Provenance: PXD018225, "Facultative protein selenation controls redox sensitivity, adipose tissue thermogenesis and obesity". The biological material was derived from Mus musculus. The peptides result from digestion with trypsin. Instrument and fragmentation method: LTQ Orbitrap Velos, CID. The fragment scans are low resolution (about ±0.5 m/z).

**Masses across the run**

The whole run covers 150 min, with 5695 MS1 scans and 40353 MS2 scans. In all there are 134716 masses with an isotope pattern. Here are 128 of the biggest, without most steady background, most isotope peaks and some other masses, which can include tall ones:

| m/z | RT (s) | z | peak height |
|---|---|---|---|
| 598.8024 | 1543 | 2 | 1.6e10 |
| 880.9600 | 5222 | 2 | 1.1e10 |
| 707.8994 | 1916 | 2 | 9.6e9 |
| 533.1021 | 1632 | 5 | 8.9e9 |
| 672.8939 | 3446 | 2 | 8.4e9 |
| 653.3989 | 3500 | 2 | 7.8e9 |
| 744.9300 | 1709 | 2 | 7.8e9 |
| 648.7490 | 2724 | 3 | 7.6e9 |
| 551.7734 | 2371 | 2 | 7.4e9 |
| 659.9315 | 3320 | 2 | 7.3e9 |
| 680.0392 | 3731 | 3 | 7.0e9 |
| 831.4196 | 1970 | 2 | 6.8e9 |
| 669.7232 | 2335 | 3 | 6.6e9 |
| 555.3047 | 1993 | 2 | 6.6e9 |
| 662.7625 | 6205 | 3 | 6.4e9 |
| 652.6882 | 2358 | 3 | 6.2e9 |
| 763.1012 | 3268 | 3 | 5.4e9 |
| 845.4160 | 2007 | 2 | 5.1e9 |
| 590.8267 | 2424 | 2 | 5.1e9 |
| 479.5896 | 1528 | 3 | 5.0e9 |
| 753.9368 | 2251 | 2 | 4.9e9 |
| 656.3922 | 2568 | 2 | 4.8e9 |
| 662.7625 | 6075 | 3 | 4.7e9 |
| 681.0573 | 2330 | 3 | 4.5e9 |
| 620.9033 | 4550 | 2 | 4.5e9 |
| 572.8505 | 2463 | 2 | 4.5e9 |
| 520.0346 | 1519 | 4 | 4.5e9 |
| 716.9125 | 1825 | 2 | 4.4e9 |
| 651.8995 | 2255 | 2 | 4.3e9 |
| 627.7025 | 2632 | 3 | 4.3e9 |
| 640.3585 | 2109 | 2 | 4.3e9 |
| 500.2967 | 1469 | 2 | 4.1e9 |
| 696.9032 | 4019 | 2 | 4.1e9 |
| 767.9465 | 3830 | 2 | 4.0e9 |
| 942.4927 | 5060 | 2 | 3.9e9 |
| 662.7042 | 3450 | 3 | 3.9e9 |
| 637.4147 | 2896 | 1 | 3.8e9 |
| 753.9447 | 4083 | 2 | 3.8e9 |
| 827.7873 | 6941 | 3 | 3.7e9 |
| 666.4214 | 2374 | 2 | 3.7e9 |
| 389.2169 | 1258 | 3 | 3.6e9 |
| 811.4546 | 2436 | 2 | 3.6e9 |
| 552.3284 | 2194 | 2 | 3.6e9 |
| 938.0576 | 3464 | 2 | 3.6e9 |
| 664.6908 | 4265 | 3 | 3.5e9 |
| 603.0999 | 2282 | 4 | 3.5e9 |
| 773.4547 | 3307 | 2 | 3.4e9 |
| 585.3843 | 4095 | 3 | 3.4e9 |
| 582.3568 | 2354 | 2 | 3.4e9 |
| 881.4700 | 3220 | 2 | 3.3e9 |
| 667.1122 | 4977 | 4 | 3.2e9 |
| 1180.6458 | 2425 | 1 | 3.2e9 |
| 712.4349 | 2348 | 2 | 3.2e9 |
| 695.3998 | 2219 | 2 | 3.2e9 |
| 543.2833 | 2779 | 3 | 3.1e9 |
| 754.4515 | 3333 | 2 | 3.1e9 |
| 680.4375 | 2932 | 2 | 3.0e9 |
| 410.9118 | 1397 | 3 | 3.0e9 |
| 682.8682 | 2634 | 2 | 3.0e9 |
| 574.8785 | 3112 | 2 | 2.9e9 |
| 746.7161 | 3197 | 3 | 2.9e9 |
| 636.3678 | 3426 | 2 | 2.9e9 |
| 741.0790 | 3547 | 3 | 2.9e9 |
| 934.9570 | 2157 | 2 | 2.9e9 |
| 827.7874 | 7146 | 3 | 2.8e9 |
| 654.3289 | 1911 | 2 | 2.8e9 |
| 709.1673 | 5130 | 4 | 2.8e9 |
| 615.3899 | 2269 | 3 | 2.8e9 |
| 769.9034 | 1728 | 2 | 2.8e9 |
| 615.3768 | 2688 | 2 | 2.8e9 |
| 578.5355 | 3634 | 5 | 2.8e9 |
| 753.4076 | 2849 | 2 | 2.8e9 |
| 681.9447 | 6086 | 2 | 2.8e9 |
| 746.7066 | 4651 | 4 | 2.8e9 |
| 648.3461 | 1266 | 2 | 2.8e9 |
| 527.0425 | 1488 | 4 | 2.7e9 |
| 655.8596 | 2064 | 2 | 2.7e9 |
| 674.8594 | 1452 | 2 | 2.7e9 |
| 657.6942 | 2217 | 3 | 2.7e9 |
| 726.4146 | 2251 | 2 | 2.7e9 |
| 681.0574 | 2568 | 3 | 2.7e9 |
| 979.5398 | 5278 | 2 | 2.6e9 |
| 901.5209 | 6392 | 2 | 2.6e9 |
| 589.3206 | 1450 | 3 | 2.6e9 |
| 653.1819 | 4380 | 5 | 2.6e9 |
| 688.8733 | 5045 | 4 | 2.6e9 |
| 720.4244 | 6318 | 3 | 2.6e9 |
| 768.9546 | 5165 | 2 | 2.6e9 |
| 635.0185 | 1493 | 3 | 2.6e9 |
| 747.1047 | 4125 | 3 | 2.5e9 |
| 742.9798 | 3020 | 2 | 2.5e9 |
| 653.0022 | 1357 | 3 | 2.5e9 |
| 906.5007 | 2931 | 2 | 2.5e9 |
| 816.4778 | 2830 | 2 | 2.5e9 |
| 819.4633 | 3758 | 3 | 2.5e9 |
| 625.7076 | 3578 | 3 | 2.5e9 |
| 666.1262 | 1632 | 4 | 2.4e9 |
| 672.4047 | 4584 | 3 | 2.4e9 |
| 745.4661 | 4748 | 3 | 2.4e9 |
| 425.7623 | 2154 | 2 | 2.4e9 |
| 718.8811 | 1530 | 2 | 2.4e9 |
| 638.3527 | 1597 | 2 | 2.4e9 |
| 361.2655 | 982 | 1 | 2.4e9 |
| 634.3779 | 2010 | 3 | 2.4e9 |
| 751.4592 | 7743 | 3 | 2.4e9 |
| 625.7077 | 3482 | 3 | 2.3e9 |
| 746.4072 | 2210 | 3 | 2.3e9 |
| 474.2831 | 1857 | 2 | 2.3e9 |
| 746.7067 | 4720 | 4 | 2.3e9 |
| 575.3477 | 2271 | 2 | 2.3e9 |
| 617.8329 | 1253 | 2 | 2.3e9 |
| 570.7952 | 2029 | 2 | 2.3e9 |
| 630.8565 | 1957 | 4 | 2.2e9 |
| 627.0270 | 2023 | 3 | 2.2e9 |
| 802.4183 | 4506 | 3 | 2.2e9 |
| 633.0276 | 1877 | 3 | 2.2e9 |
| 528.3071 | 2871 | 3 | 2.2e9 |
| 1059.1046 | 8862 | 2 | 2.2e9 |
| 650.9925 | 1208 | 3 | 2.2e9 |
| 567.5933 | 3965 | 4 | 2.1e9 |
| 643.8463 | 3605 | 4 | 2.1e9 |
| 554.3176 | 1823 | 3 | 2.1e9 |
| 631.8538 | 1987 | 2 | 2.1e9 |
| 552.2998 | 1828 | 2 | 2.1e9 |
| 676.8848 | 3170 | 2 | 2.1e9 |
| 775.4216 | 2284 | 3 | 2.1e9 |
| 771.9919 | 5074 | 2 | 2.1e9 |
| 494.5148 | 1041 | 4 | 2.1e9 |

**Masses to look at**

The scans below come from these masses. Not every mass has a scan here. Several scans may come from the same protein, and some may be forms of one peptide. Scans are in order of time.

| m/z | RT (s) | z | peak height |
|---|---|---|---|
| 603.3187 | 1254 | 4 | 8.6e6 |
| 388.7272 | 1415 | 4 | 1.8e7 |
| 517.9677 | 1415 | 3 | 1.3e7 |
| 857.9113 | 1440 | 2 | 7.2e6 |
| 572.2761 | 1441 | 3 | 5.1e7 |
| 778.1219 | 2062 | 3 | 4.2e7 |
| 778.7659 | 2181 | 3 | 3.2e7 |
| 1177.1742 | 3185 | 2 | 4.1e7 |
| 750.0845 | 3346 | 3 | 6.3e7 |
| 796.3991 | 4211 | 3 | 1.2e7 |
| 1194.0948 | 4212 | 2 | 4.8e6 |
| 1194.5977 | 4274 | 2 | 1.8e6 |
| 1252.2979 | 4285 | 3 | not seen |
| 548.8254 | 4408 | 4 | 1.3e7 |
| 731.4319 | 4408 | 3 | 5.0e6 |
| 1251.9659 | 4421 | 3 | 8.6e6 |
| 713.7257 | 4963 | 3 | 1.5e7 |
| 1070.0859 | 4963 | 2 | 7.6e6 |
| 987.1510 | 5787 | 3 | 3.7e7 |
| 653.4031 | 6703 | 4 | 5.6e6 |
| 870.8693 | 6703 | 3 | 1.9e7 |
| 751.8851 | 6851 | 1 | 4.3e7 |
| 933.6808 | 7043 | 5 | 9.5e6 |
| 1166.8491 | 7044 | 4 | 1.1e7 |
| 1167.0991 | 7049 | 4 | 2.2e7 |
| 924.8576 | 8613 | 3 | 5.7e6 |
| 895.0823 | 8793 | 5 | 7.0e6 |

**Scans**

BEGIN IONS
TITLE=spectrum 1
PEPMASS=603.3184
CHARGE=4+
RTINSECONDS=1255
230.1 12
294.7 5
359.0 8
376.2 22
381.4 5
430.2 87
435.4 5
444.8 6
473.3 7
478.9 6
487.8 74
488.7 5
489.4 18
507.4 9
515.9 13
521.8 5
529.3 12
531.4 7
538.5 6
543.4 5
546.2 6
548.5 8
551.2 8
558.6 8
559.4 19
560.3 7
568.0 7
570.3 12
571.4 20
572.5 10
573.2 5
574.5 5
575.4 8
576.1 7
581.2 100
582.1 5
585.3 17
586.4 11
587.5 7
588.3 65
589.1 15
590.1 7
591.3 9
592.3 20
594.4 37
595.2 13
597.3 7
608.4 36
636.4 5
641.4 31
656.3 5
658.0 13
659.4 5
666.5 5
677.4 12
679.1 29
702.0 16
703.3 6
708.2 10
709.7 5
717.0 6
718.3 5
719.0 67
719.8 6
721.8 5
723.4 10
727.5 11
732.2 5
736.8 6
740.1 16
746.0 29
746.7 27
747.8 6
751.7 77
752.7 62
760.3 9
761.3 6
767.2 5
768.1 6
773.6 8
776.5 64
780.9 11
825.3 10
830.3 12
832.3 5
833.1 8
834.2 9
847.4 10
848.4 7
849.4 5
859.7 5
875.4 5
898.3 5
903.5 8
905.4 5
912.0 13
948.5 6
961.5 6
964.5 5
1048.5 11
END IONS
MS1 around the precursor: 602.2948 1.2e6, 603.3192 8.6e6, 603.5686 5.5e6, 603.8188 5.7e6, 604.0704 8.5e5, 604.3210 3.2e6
Assignment: (+229.16)-TREGADDK(+229.16)MTSGDVLSNR
Confidence: very strong, 99%
Source protein: Golgi-resident adenosine 3',5'-bisphosphate 3'-phosphatase (Bpnt2, Q80V26)
Fragment matches:
b6²⁺	430.2
b7²⁺	487.8
y11²⁺	719.0
y5	588.3
y12²⁺	776.5
b13³⁺	608.4
b14³⁺	641.4
y3	376.2
y5-NH3	571.4
y4	489.4
y5 iso1	589.1
b13²⁺	912.0
y5-H2O or b12³⁺	570.3
y8-NH3	830.3
b5-NH3	727.5
y8	847.4
y5-NH3 iso1	572.5
b16³⁺	708.2
y7	760.3
y13²⁺	834.2
b10-H2O²⁺	773.6
y8 iso1	848.4
y9	948.5
y7 iso1	761.3
y6	703.3

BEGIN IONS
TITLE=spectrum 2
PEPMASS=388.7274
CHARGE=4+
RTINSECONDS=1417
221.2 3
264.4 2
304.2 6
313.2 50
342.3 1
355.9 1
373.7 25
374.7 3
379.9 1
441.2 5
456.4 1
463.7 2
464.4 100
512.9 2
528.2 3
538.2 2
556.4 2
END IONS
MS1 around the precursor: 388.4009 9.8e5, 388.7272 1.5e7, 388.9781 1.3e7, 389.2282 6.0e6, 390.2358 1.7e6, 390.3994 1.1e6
Assignment: (+229.16)-RLLSLDPSHER
Confidence: strong, 90%
Source protein: Prolyl 4-hydroxylase subunit alpha-2 (P4ha2, Q60716)
Fragment matches:
b6²⁺	464.4
y5²⁺	313.2
y2	304.2
y3	441.2
y4	528.2
y3²⁺	221.2
b7²⁺	512.9

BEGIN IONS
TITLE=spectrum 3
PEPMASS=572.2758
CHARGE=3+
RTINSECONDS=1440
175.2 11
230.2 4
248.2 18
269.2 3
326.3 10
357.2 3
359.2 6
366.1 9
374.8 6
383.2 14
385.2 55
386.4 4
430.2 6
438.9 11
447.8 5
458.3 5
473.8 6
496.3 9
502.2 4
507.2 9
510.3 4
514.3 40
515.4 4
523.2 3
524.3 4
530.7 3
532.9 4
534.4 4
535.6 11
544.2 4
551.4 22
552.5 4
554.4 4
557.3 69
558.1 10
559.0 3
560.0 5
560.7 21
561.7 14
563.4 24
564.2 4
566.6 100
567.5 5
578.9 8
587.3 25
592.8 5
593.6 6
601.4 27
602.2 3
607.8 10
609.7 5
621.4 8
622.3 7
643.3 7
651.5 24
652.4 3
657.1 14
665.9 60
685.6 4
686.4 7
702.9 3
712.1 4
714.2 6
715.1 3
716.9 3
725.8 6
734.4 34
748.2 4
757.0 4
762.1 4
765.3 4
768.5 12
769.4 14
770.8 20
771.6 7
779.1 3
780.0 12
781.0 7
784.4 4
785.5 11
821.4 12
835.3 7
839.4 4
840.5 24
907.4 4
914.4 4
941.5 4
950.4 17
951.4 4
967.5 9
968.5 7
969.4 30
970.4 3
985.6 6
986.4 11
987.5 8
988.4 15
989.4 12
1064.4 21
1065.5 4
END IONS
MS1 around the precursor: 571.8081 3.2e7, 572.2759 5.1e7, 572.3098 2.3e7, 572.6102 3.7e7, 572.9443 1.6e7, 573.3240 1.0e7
Assignment: (+229.16)-C(+125.05)FSEENHEPLR
Confidence: very strong, 99%
Source protein: Vacuolar protein sorting-associated protein 35 (Vps35, Q9EQH3)
Fragment matches:
prec-H2O³⁺	566.6
b8²⁺	665.9
y3	385.2
y4	514.3
b7²⁺	601.4
b2-H2O	587.3
b6	1064.4
b10²⁺	770.8
b5	950.4
y6²⁺	383.2
b4	821.4
y1	175.2
y5²⁺	326.3
y4-H2O	496.3
a1	430.2
b1	458.3
y7²⁺	447.8
y6	765.3
y3 iso1	386.4
b6 iso1	1065.5
y4 iso1	515.4
b5 iso1	951.4

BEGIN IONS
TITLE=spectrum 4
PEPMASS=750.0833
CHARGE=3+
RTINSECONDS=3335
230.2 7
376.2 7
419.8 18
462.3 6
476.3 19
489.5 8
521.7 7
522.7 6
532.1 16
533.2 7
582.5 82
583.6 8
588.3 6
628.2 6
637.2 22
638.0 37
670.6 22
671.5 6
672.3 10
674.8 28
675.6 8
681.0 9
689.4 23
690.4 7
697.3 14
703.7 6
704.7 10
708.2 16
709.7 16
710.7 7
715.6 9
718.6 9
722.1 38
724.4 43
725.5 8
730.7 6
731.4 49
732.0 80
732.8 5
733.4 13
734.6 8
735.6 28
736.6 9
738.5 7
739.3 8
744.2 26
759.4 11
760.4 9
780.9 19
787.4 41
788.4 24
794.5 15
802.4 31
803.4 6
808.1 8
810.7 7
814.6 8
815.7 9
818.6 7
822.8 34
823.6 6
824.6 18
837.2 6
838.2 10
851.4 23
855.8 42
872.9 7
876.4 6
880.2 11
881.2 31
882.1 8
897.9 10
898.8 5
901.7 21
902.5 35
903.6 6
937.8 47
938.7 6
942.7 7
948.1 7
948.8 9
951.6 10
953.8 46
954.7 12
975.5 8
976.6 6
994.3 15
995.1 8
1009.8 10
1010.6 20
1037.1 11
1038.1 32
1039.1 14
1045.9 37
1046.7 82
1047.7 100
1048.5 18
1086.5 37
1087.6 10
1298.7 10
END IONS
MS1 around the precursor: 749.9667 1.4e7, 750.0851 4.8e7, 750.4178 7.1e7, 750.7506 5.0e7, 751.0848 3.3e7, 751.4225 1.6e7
Assignment: (+229.16)-ITC(+125.05)DK(+229.16)ESEGTLLLSR
Confidence: very strong, 99%
Source protein: Tudor and KH domain-containing protein (Tdrkh, Q80VL1)
Fragment matches:
y11²⁺	731.4
b12²⁺	937.8
y14²⁺	953.8
b4	787.4
b11²⁺	881.2
prec-H2O³⁺	744.2
b4 iso1	788.4
b6²⁺	637.2
b10²⁺	824.6
b13²⁺	994.3
y7 or a4	759.4
b3	672.3
b7²⁺	681.0
y9	975.5
y9 iso1	976.6

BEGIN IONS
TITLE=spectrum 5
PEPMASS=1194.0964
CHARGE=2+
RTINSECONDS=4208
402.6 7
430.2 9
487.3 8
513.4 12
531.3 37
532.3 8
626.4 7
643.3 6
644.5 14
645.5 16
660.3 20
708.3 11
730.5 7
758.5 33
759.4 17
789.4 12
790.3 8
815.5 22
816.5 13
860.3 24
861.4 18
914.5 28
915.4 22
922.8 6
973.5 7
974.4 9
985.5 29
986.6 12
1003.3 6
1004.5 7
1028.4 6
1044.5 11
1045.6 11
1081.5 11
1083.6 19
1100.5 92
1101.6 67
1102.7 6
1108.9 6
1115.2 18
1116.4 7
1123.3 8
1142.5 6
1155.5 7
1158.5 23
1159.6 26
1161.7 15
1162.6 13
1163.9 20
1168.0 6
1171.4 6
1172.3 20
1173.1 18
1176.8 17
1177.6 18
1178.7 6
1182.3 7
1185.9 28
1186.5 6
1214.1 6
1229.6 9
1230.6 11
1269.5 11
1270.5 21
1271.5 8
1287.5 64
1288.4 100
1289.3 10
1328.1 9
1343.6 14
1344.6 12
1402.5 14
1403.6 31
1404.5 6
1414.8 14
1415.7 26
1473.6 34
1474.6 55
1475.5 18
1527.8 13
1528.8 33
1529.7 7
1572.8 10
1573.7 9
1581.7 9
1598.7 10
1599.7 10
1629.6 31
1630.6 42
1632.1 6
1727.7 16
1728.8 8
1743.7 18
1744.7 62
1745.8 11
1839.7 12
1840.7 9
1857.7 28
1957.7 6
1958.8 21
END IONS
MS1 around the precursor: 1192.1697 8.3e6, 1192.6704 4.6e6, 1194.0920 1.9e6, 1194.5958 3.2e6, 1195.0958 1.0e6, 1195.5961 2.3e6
Assignment: (+229.16)-SLTINGVADENALAEEC(+125.05)QR
Confidence: very strong, 99%
Source protein: DnaJ homolog subfamily B member 6 (Dnajb6, O54946)
Fragment matches:
b9	1100.5
b9 iso1	1101.6
y10	1287.5
b3 or y3	531.3
y12	1473.6
b5	758.5
y14	1629.6
b8	985.5
prec-NH3²⁺	1185.9
b7	914.5
y6	860.3
y9	1158.5
b6	815.5
y10-NH3	1270.5
y4	660.3
b9-NH3	1083.6
y15	1743.7
b5 iso1	759.4
b15	1727.7
y11	1402.5
b12	1414.8
b4	644.5
b11	1343.6
b13	1527.8
b6 iso1	816.5
b11 iso1	1344.6
b8 iso1	986.6
b3-H2O	513.4
y16-NH3 or b16-NH3	1839.7
y5	789.4
y10-H2O	1269.5
y8	1044.5
b14 iso1	1599.7
y13	1572.8
b14	1598.7
b10	1229.6
b14-NH3	1581.7
b2	430.2
y13 iso1	1573.7
b15 iso1	1728.8
y10-NH3 iso1	1271.5
a5	730.5
y7	973.5
b4-H2O	626.4
y4-NH3	643.3
y17	1957.7

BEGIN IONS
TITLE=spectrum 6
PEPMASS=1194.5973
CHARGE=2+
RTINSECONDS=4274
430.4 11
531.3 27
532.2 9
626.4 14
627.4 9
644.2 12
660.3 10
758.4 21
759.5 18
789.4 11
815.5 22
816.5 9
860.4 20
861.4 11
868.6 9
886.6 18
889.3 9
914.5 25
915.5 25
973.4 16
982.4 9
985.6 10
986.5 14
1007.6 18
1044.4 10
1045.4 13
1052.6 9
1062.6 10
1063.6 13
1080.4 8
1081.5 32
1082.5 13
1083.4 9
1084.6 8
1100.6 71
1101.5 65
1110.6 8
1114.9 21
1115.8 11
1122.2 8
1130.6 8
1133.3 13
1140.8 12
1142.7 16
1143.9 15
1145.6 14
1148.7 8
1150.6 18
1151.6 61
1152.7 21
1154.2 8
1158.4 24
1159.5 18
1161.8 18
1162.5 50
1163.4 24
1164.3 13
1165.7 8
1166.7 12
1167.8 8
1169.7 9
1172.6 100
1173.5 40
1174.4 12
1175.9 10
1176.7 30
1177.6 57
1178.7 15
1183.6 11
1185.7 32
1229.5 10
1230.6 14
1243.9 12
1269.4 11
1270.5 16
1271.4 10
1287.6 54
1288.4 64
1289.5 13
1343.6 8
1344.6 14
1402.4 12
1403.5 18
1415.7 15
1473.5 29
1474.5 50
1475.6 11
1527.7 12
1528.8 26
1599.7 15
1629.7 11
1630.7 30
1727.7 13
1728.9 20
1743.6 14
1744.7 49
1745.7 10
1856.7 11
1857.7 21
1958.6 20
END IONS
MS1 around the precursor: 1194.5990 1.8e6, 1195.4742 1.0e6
Against scan 5, this peptide measures about 1.00 Da heavier. Recurring here: that scan's y6, y7, y8, y9, y10, y11, y12 and y14.
Assignment: (+229.16)-SLTIN(+0.98)GVADENALAEEC(+125.05)QR
Confidence: moderate, 65%
Also possible: (+229.16)-SLTINGVADEN(+0.98)ALAEEC(+125.05)QR (very weak, 20%); (+229.16)-SLTINGVADENALAEEC(+125.05)QR with an M+1 precursor (very weak, 5%)
The extra dalton could be deamidation or an isotope peak.
Source protein: DnaJ homolog subfamily B member 6 (Dnajb6, O54946)
Fragment matches, assuming the first:
y10	1287.6
y15	1744.7
prec-H2O²⁺	1185.7
y12	1473.5
b3 or y3	531.3
b13	1528.8
b7	915.5
y9	1158.4
y14²⁺	815.5
y16	1857.7
b15	1728.9
y6	860.4
y9 iso1	1159.5
y7	973.4
y10-NH3	1270.5
b14	1599.7
b12	1415.7
b4-H2O	626.4
b10	1230.6
b11	1344.6
b8	986.5
y10²⁺ or b4	644.2
y11	1402.4
y14	1629.7
y6 iso1	861.4
y8	1044.4
y4	660.3
y10-NH3 iso1	1271.4
y15 iso1	1745.7

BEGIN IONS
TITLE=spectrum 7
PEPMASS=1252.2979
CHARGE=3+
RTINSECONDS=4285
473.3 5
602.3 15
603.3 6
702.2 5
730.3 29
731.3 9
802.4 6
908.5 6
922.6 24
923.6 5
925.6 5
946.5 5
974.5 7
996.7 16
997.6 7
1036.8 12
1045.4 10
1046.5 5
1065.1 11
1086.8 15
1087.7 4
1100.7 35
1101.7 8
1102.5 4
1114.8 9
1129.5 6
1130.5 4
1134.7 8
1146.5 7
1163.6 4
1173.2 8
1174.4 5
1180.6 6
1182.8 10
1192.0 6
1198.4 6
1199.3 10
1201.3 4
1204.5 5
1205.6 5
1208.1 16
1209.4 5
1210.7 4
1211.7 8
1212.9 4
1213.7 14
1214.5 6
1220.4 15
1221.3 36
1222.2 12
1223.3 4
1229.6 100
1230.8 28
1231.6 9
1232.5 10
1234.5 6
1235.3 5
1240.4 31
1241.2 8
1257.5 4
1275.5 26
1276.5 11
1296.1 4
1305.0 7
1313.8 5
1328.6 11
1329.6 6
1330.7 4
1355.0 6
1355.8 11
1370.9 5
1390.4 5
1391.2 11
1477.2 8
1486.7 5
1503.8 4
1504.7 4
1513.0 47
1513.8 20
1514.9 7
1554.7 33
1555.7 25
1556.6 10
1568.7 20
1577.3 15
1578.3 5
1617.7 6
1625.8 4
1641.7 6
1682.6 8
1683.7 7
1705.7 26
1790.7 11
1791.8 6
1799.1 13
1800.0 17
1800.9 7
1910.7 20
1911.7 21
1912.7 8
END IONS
Assignment: (+229.16)-N(+0.98)GAEQPFATEPNK(+229.16)PMGAPEAQC(+125.05)VAESGVLAR with an M+1 precursor
Confidence: strong, 85%
Also possible: (+229.16)-NGAEQ(+0.98)PFATEPNK(+229.16)PMGAPEAQC(+125.05)VAESGVLAR with an M+1 precursor (very weak, 5%)
Source protein: Oxysterol-binding protein-related protein 11 (Osbpl11, Q8CI95)
Fragment matches, assuming the first:
y26²⁺	1513.0
b17²⁺	1100.7
y14	1554.7
y21²⁺	1240.4
b5	730.3
y30²⁺	1705.7
b10	1275.5
y14 iso1	1555.7
b13²⁺	922.6
y18 iso1	1911.7
y18	1910.7
y6	602.3
b19²⁺	1213.7
b15²⁺	1036.8
b10 iso1	1276.5
y12	1328.6
b30²⁺	1790.7
b16²⁺	1065.1
b8	1045.4
y7	731.3
y19²⁺	1134.7
y16	1682.6
b7	974.5
y16 iso1	1683.7
b9	1146.5
y6 iso1	603.3
y12 iso1	1329.6
y8	802.4
b8 iso1	1046.5
b12	1486.7
b19-H2O²⁺	1204.5
y15	1625.8

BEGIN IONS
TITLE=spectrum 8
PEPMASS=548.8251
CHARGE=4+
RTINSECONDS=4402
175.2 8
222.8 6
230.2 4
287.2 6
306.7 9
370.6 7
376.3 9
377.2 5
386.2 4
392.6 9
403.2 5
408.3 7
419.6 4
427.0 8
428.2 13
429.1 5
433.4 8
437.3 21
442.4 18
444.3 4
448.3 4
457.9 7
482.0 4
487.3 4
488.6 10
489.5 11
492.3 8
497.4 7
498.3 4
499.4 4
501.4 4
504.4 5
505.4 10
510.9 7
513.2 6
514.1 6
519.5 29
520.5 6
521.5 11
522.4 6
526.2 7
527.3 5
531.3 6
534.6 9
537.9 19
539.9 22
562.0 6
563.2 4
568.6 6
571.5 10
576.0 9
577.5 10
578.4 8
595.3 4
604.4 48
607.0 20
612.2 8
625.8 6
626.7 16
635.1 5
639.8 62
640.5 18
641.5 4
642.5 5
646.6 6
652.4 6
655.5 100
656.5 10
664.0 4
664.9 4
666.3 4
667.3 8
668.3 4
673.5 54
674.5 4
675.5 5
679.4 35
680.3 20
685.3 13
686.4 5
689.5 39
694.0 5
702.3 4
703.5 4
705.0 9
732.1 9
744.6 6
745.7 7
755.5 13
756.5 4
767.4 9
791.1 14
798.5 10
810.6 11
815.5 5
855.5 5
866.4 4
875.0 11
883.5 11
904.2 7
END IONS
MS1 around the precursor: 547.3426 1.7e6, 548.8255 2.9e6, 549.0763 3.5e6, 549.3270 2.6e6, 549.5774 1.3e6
Assignment: (+229.16)-RPEATVPGLGAVLEELRR
Confidence: very strong, 99%
Source protein: Pentraxin-related protein PTX3 (Ptx3, P48759)
Fragment matches:
y12²⁺	655.5
b11²⁺	639.8
b17³⁺	673.5
b10²⁺	604.4
b12²⁺	689.5
b8²⁺	519.5
y11²⁺	607.0
b6²⁺	442.4
y15²⁺	791.1
y5-NH3	685.3
y14²⁺	755.5
b15²⁺	875.0
b14²⁺	810.6
b6	883.5
y6-NH3	798.5
b5-NH3	767.4
b9²⁺	576.0
b3²⁺	306.7
b5²⁺	392.6
y13²⁺	705.0
y1	175.2
y5-NH3 iso1	686.4
y6	815.5
y5	702.3
y3	444.3

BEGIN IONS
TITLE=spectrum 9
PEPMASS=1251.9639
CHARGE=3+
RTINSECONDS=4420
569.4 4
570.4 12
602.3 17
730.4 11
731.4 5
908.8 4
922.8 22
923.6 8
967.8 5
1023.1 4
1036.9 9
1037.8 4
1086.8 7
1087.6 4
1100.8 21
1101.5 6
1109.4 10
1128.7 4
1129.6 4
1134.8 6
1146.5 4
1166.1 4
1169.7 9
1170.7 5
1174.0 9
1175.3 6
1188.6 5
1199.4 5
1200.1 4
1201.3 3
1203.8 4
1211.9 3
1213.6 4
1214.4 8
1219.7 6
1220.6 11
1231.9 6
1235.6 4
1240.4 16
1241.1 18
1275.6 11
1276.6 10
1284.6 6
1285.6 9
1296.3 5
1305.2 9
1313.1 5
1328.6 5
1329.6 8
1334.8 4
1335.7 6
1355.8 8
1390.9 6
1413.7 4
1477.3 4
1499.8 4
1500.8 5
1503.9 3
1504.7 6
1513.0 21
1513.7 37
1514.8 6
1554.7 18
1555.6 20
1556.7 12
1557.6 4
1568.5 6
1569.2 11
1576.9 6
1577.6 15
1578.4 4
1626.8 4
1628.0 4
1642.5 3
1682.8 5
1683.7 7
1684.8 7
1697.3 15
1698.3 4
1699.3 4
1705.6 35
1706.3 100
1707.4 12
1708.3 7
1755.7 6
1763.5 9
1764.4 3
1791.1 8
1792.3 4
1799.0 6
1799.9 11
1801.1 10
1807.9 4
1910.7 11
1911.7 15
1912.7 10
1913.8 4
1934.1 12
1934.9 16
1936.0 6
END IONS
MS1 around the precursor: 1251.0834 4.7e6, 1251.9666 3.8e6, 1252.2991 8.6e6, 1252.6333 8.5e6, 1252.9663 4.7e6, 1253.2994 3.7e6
Assignment: (+229.16)-N(+0.98)GAEQPFATEPNK(+229.16)PMGAPEAQC(+125.05)VAESGVLAR
Confidence: moderate, 80%
Also possible: (+229.16)-NGAEQ(+0.98)PFATEPNK(+229.16)PMGAPEAQC(+125.05)VAESGVLAR (very weak, 15%)
Localization is not certain.
Source protein: Oxysterol-binding protein-related protein 11 (Osbpl11, Q8CI95)
Fragment matches, assuming the first:
y30²⁺	1705.6
b13²⁺	922.8
y26²⁺	1513.0
b17²⁺	1100.8
y14 iso1	1555.6
y14	1554.7
y6 or b4	602.3
y21²⁺ or b20-H2O²⁺	1240.4
y18 iso1	1911.7
b5	730.4
y18	1910.7
b10	1275.6
b10 iso1	1276.6
b15²⁺	1036.9
y19²⁺	1134.8
y24²⁺	1390.9
y12	1328.6
b21²⁺	1313.1
y16	1682.8
b9	1146.5
b19²⁺	1213.6

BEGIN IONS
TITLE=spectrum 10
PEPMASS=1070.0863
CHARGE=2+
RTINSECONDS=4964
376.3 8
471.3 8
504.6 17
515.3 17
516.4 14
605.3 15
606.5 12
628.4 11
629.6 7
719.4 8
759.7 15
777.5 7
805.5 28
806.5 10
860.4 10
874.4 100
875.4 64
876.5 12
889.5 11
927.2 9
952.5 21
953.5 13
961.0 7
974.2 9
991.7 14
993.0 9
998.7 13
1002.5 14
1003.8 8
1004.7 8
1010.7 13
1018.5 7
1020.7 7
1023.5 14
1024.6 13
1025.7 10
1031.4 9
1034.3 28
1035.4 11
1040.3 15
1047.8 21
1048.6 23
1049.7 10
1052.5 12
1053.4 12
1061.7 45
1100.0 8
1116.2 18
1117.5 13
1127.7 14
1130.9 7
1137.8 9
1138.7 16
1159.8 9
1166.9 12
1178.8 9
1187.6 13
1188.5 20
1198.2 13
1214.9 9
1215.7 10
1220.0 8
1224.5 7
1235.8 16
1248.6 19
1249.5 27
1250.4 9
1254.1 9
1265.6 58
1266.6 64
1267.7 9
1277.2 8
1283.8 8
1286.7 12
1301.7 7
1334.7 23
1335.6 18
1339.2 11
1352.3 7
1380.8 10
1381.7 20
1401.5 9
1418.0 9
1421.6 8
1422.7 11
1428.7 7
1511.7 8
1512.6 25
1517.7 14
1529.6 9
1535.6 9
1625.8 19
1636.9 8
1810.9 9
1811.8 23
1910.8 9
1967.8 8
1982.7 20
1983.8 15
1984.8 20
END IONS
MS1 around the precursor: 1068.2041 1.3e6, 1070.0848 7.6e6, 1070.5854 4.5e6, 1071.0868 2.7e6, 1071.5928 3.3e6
Assignment: (+229.16)-VGELMDQNAFSLTQK(+229.16)
Confidence: very strong, 99%
Source protein: General transcription factor IIH subunit 5 (Gtf2h5, Q8K2X8)
Fragment matches:
b6	874.4
b6 iso1	875.4
y9	1265.6
y5	805.5
b10	1334.7
y6	952.5
b10 iso1	1335.6
b3	515.3
y3	605.3
b12-NH3	1517.7
b7	1002.5
y7	1023.5
y6 iso1	953.5
b9	1187.6
b4	628.4
y10	1380.8
y5 iso1	806.5
y14	1810.9
y11	1511.7
b11	1421.6
y1	376.3

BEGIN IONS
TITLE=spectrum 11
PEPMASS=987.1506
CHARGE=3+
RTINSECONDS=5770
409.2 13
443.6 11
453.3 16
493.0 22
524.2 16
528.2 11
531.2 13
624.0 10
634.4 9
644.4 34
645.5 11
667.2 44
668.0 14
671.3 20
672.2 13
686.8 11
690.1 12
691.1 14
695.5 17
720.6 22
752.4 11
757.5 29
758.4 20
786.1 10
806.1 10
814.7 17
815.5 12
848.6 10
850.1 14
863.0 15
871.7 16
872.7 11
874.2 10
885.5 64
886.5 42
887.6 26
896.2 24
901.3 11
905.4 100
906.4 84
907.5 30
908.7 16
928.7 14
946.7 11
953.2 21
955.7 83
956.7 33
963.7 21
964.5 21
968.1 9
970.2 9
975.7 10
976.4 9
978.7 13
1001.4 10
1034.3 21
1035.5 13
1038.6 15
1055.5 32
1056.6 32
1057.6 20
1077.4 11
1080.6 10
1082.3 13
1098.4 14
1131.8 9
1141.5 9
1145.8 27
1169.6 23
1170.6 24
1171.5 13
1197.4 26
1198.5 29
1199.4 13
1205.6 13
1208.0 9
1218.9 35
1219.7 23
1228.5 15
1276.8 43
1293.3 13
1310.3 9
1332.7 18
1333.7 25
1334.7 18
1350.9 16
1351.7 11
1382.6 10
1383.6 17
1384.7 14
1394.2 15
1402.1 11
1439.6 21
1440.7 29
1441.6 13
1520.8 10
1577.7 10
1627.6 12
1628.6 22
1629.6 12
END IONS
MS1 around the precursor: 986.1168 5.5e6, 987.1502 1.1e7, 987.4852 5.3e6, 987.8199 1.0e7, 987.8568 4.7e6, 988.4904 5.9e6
Assignment: (+229.16)-TAELLQVANYGMGGQYEPHFDFSR
Confidence: very strong, 99%
Source protein: Prolyl 4-hydroxylase subunit alpha-2 (P4ha2, Q60716)
Fragment matches:
y7	905.4
b6	885.5
b6 iso1	886.5
b20²⁺	1218.9
b4	644.4
b8	1055.5
b5	757.5
y9	1197.4
y15²⁺	896.2
b9	1169.6
y12²⁺	720.6
y16²⁺	953.2
y8	1034.3
y12	1439.6
b16²⁺	963.7
y5	671.3
b10	1332.7
y14²⁺	814.7
y4	524.2
y3	409.2
y8 iso1	1035.5
b3	531.2
y14	1627.6
b4 iso1	645.5
y13²⁺	786.1
y11	1382.6
b12	1520.8
b13	1577.7

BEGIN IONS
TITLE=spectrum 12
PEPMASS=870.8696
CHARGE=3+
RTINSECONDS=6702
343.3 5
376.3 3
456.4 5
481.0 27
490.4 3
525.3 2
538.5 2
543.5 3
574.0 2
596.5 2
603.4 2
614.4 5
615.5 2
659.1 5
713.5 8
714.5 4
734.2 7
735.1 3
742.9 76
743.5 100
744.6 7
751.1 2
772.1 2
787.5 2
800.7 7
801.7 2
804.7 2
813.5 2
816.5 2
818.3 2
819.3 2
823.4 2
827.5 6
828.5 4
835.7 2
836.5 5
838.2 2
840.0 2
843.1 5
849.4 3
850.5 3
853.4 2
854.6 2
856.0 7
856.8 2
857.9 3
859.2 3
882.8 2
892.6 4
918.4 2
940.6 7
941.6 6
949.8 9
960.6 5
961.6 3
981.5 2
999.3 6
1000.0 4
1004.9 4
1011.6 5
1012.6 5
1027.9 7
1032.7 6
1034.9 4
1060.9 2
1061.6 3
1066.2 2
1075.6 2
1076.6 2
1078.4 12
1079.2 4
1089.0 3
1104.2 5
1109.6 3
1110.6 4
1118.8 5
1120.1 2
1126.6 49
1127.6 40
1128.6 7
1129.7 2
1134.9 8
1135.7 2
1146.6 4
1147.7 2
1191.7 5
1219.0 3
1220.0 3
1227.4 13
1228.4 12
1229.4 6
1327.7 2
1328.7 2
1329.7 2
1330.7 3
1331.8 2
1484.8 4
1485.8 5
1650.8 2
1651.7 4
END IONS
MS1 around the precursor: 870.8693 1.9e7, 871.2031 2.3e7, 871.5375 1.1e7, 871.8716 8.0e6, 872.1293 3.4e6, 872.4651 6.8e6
Assignment: (+229.16)-LLSAVNLADPAGLADK(+229.16)LNK(+229.16)
Confidence: very strong, 99%
Source protein: Autophagy-related protein 2 homolog A (Atg2a, Q6P4T0)
Fragment matches:
y10²⁺	742.9
b9	1126.6
b9 iso1	1127.6
y4²⁺	481.0
y17²⁺	1078.4
y14²⁺	949.8
y18²⁺	1134.9
b5	713.5
b7	940.6
y11²⁺	800.7
b6	827.5
b4	614.4
b8	1011.6
y4	960.6
b1	343.3
b2	456.4
y13²⁺	892.6
b5 iso1	714.5
y1	376.3
b3	543.5
y2	490.4
y4 iso1	961.6
b3-H2O	525.3
b4-H2O	596.5
y3	603.4
b4 iso1	615.5

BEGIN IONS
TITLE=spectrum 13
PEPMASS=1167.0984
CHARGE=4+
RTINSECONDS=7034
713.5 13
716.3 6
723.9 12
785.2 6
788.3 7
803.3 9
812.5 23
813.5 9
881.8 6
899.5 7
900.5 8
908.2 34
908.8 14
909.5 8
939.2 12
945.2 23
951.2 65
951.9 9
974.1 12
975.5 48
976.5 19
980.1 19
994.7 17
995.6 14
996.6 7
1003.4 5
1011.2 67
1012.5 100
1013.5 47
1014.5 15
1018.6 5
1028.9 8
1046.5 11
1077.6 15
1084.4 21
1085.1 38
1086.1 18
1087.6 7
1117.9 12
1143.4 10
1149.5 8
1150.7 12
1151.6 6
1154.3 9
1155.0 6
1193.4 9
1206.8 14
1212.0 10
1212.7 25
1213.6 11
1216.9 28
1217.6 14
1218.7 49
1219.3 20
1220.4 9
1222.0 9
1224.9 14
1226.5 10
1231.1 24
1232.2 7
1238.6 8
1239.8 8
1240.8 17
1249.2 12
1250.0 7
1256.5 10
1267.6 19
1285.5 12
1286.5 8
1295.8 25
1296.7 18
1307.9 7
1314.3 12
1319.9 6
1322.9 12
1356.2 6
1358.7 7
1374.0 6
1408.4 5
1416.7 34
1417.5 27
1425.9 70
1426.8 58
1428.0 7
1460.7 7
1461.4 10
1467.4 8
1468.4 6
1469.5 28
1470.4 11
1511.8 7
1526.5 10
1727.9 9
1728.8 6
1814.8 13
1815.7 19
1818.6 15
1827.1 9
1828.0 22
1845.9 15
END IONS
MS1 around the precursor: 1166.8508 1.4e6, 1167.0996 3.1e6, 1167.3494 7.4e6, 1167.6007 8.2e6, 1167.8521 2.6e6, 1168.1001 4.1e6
Assignment: (+229.16)-QGANIVSLPEC(+125.05)FNSPYGTTYFPDYAEK(+229.16)IPGESTQK(+229.16) with an M+1 precursor
Confidence: strong, 85%
Also possible: other (very weak, 15%)
Source protein: Omega-amidase NIT2 (Nit2, Q9JHW2)
Fragment matches:
b8	1012.5
y21²⁺	1425.9
y14²⁺	1011.2
y21³⁺	951.2
y27³⁺	1218.7
y7	975.5
b8 iso1	1013.5
b14²⁺	908.2
y22²⁺	1469.5
y17²⁺	1216.9
y19²⁺	1295.8
b6	812.5
y7 iso1	976.5
y18²⁺	1267.6
y22³⁺	980.1
b28²⁺	1845.9
b14	1814.8
b5	713.5
b20²⁺	1249.2
b21²⁺	1322.9
y23²⁺	1526.5
y5-H2O	803.3
b13	1727.9
b6 iso1	813.5
y27²⁺	1827.1
b10	1238.6
b7	899.5
b13 iso1	1728.8

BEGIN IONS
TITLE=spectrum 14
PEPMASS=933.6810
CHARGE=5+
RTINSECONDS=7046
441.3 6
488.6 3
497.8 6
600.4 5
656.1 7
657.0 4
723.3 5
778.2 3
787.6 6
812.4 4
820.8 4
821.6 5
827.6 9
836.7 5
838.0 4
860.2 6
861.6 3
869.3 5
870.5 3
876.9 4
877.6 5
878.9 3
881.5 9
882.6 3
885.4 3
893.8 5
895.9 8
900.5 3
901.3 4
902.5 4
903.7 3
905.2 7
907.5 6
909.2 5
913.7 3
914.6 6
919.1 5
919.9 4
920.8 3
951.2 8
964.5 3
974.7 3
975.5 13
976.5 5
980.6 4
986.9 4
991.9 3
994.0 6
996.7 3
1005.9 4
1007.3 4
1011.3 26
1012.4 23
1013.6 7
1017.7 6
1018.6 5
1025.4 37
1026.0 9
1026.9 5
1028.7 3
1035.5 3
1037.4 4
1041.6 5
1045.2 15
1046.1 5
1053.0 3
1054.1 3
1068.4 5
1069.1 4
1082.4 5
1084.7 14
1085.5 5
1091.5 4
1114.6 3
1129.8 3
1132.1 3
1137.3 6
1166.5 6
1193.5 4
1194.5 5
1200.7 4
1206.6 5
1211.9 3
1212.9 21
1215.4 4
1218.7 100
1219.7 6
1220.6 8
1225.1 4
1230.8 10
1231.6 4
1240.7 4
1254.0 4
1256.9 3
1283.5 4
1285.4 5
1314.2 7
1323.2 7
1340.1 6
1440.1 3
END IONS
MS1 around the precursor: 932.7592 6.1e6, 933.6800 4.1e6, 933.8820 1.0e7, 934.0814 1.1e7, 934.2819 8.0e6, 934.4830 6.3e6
Assignment: (+229.16)-QGANIVSLPEC(+125.05)FNSPYGTTYFPDYAEK(+229.16)IPGESTQK(+229.16)
Confidence: strong, 90%
Source protein: Omega-amidase NIT2 (Nit2, Q9JHW2)
Fragment matches:
y27³⁺	1218.7
y14²⁺	1011.3
y15²⁺	1084.7
y7	975.5
b7-H2O	881.5
y5	821.6
b4	600.4
y7 iso1	976.5
b6	812.4

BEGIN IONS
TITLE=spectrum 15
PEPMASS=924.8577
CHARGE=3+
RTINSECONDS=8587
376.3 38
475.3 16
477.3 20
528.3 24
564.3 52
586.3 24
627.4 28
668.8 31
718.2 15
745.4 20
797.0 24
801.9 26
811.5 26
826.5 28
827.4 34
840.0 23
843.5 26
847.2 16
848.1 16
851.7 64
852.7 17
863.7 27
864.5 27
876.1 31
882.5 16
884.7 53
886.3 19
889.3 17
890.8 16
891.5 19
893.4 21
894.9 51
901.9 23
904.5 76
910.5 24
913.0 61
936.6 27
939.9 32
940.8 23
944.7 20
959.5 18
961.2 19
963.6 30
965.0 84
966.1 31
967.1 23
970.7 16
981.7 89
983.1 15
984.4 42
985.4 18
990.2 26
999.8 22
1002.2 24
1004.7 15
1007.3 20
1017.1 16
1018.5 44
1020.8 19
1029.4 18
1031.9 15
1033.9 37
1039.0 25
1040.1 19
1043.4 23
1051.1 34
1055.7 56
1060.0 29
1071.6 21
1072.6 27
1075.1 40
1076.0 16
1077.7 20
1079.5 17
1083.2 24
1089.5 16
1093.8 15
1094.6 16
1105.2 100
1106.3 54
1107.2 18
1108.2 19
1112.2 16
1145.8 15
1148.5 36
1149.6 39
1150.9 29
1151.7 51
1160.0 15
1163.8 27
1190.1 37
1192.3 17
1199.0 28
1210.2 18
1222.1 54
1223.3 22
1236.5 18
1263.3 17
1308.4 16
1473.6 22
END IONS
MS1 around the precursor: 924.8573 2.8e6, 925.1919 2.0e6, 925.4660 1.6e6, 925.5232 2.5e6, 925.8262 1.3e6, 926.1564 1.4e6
Assignment: (+229.16)-VANLPLVSSTYDLVSSAYVSTK(+229.16)
Confidence: strong, 90%
Source protein: Perilipin-2 (Plin2, P43883)
Fragment matches:
b19²⁺	1105.2
b17-H2O²⁺	965.0
b14²⁺	851.7
b18²⁺	1055.7
y3	564.3
b15²⁺	894.9
y7	984.4
y1	376.3
b21-H2O²⁺	1190.1
b20²⁺	1148.5
b21²⁺	1199.0
y5	826.5
b4	627.4
b7	936.6
b13²⁺	801.9
y8	1071.6
y2	477.3
b12²⁺	745.4
y7 iso1	985.4

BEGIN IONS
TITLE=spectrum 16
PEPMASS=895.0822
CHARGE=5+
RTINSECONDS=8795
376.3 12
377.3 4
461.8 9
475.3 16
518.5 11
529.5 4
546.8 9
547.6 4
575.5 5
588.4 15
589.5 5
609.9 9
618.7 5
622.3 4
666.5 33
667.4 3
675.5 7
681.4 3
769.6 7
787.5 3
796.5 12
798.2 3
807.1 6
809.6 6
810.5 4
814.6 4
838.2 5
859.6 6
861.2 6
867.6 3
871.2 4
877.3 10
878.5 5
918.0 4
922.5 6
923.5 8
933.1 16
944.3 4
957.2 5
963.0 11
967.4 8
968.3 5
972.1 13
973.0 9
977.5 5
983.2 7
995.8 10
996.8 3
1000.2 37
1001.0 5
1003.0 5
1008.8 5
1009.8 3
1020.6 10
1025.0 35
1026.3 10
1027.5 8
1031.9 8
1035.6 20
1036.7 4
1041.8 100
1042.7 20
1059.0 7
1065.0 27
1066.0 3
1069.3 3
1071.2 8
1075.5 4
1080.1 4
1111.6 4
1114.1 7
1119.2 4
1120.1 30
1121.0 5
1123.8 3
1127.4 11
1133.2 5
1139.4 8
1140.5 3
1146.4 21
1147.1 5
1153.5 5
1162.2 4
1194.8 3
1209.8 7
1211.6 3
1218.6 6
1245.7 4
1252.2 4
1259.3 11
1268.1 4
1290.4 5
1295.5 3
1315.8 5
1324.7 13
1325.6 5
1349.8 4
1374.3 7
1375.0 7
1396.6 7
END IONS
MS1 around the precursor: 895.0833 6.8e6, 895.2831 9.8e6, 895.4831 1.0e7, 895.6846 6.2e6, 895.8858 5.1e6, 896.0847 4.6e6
Assignment: (+229.16)-ESSIYLIGGSIPEEDAGK(+229.16)LYNTC(+125.05)SVFGPDGSLLVK(+229.16)
Confidence: strong, 90%
Source protein: Omega-amidase NIT2 (Nit2, Q9JHW2)
Fragment matches:
y24³⁺	1041.8
y28³⁺	1146.4
b7	1035.6
y2	475.3
y3	588.4
y1	376.3
b7²⁺	518.5
y27³⁺	1127.4
b6²⁺	461.8
b8²⁺	546.8
b6	922.5
y3 iso1	589.5
b7 iso1	1036.7
y1 iso1	377.3
b11	1349.8

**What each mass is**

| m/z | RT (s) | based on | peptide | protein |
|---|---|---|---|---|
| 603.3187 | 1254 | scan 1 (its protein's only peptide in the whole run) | (+229.16)-TREGADDK(+229.16)MTSGDVLSNR | Bpnt2 (rests on one peptide) |
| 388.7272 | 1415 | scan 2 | (+229.16)-RLLSLDPSHER | P4ha2 |
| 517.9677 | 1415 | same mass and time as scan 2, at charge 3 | (+229.16)-RLLSLDPSHER | P4ha2 |
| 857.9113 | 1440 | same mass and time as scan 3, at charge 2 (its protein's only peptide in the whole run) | (+229.16)-C(+125.05)FSEENHEPLR | Vps35 (rests on one peptide) |
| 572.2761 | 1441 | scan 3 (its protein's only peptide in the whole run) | (+229.16)-C(+125.05)FSEENHEPLR | Vps35 (rests on one peptide) |
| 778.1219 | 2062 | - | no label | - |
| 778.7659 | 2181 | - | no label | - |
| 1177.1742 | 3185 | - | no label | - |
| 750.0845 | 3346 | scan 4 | (+229.16)-ITC(+125.05)DK(+229.16)ESEGTLLLSR | Tdrkh |
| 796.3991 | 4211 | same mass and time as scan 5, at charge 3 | (+229.16)-SLTINGVADENALAEEC(+125.05)QR | Dnajb6 |
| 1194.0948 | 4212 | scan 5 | (+229.16)-SLTINGVADENALAEEC(+125.05)QR | Dnajb6 |
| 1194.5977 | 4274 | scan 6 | (+229.16)-SLTIN(+0.98)GVADENALAEEC(+125.05)QR (uncertain) | Dnajb6 |
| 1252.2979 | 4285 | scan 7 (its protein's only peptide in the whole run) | (+229.16)-N(+0.98)GAEQPFATEPNK(+229.16)PMGAPEAQC(+125.05)VAESGVLAR with an M+1 precursor | Osbpl11 (rests on one peptide) |
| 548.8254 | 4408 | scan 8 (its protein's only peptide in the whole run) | (+229.16)-RPEATVPGLGAVLEELRR | Ptx3 (rests on one peptide) |
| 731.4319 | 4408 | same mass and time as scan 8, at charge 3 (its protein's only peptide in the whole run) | (+229.16)-RPEATVPGLGAVLEELRR | Ptx3 (rests on one peptide) |
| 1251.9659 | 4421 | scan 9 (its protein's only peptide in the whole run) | (+229.16)-N(+0.98)GAEQPFATEPNK(+229.16)PMGAPEAQC(+125.05)VAESGVLAR (site uncertain) | Osbpl11 (rests on one peptide) |
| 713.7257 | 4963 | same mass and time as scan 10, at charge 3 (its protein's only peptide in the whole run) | (+229.16)-VGELMDQNAFSLTQK(+229.16) | Gtf2h5 (rests on one peptide) |
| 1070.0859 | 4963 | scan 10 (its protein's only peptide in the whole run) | (+229.16)-VGELMDQNAFSLTQK(+229.16) | Gtf2h5 (rests on one peptide) |
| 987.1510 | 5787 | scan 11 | (+229.16)-TAELLQVANYGMGGQYEPHFDFSR | P4ha2 |
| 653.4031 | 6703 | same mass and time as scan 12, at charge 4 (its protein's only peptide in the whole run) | (+229.16)-LLSAVNLADPAGLADK(+229.16)LNK(+229.16) | Atg2a (rests on one peptide) |
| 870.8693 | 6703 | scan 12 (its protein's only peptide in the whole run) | (+229.16)-LLSAVNLADPAGLADK(+229.16)LNK(+229.16) | Atg2a (rests on one peptide) |
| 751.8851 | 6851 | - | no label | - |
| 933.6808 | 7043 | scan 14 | (+229.16)-QGANIVSLPEC(+125.05)FNSPYGTTYFPDYAEK(+229.16)IPGESTQK(+229.16) | Nit2 |
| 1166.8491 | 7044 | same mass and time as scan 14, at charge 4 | (+229.16)-QGANIVSLPEC(+125.05)FNSPYGTTYFPDYAEK(+229.16)IPGESTQK(+229.16) | Nit2 |
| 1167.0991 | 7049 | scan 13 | (+229.16)-QGANIVSLPEC(+125.05)FNSPYGTTYFPDYAEK(+229.16)IPGESTQK(+229.16) with an M+1 precursor | Nit2 |
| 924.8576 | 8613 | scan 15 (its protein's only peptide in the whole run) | (+229.16)-VANLPLVSSTYDLVSSAYVSTK(+229.16) | Plin2 (rests on one peptide) |
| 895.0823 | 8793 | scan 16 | (+229.16)-ESSIYLIGGSIPEEDAGK(+229.16)LYNTC(+125.05)SVFGPDGSLLVK(+229.16) | Nit2 |

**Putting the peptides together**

- Scans 2 and 11: 2 peptides of Prolyl 4-hydroxylase subunit alpha-2 (P4ha2, Q60716). These scans cover residues 234-244 and 414-437 of its 537 residues.
- Scans 13, 14 and 16: 2 peptides of Omega-amidase NIT2 (Nit2, Q9JHW2). These scans cover residues 34-68 and 75-109 of its 276 residues.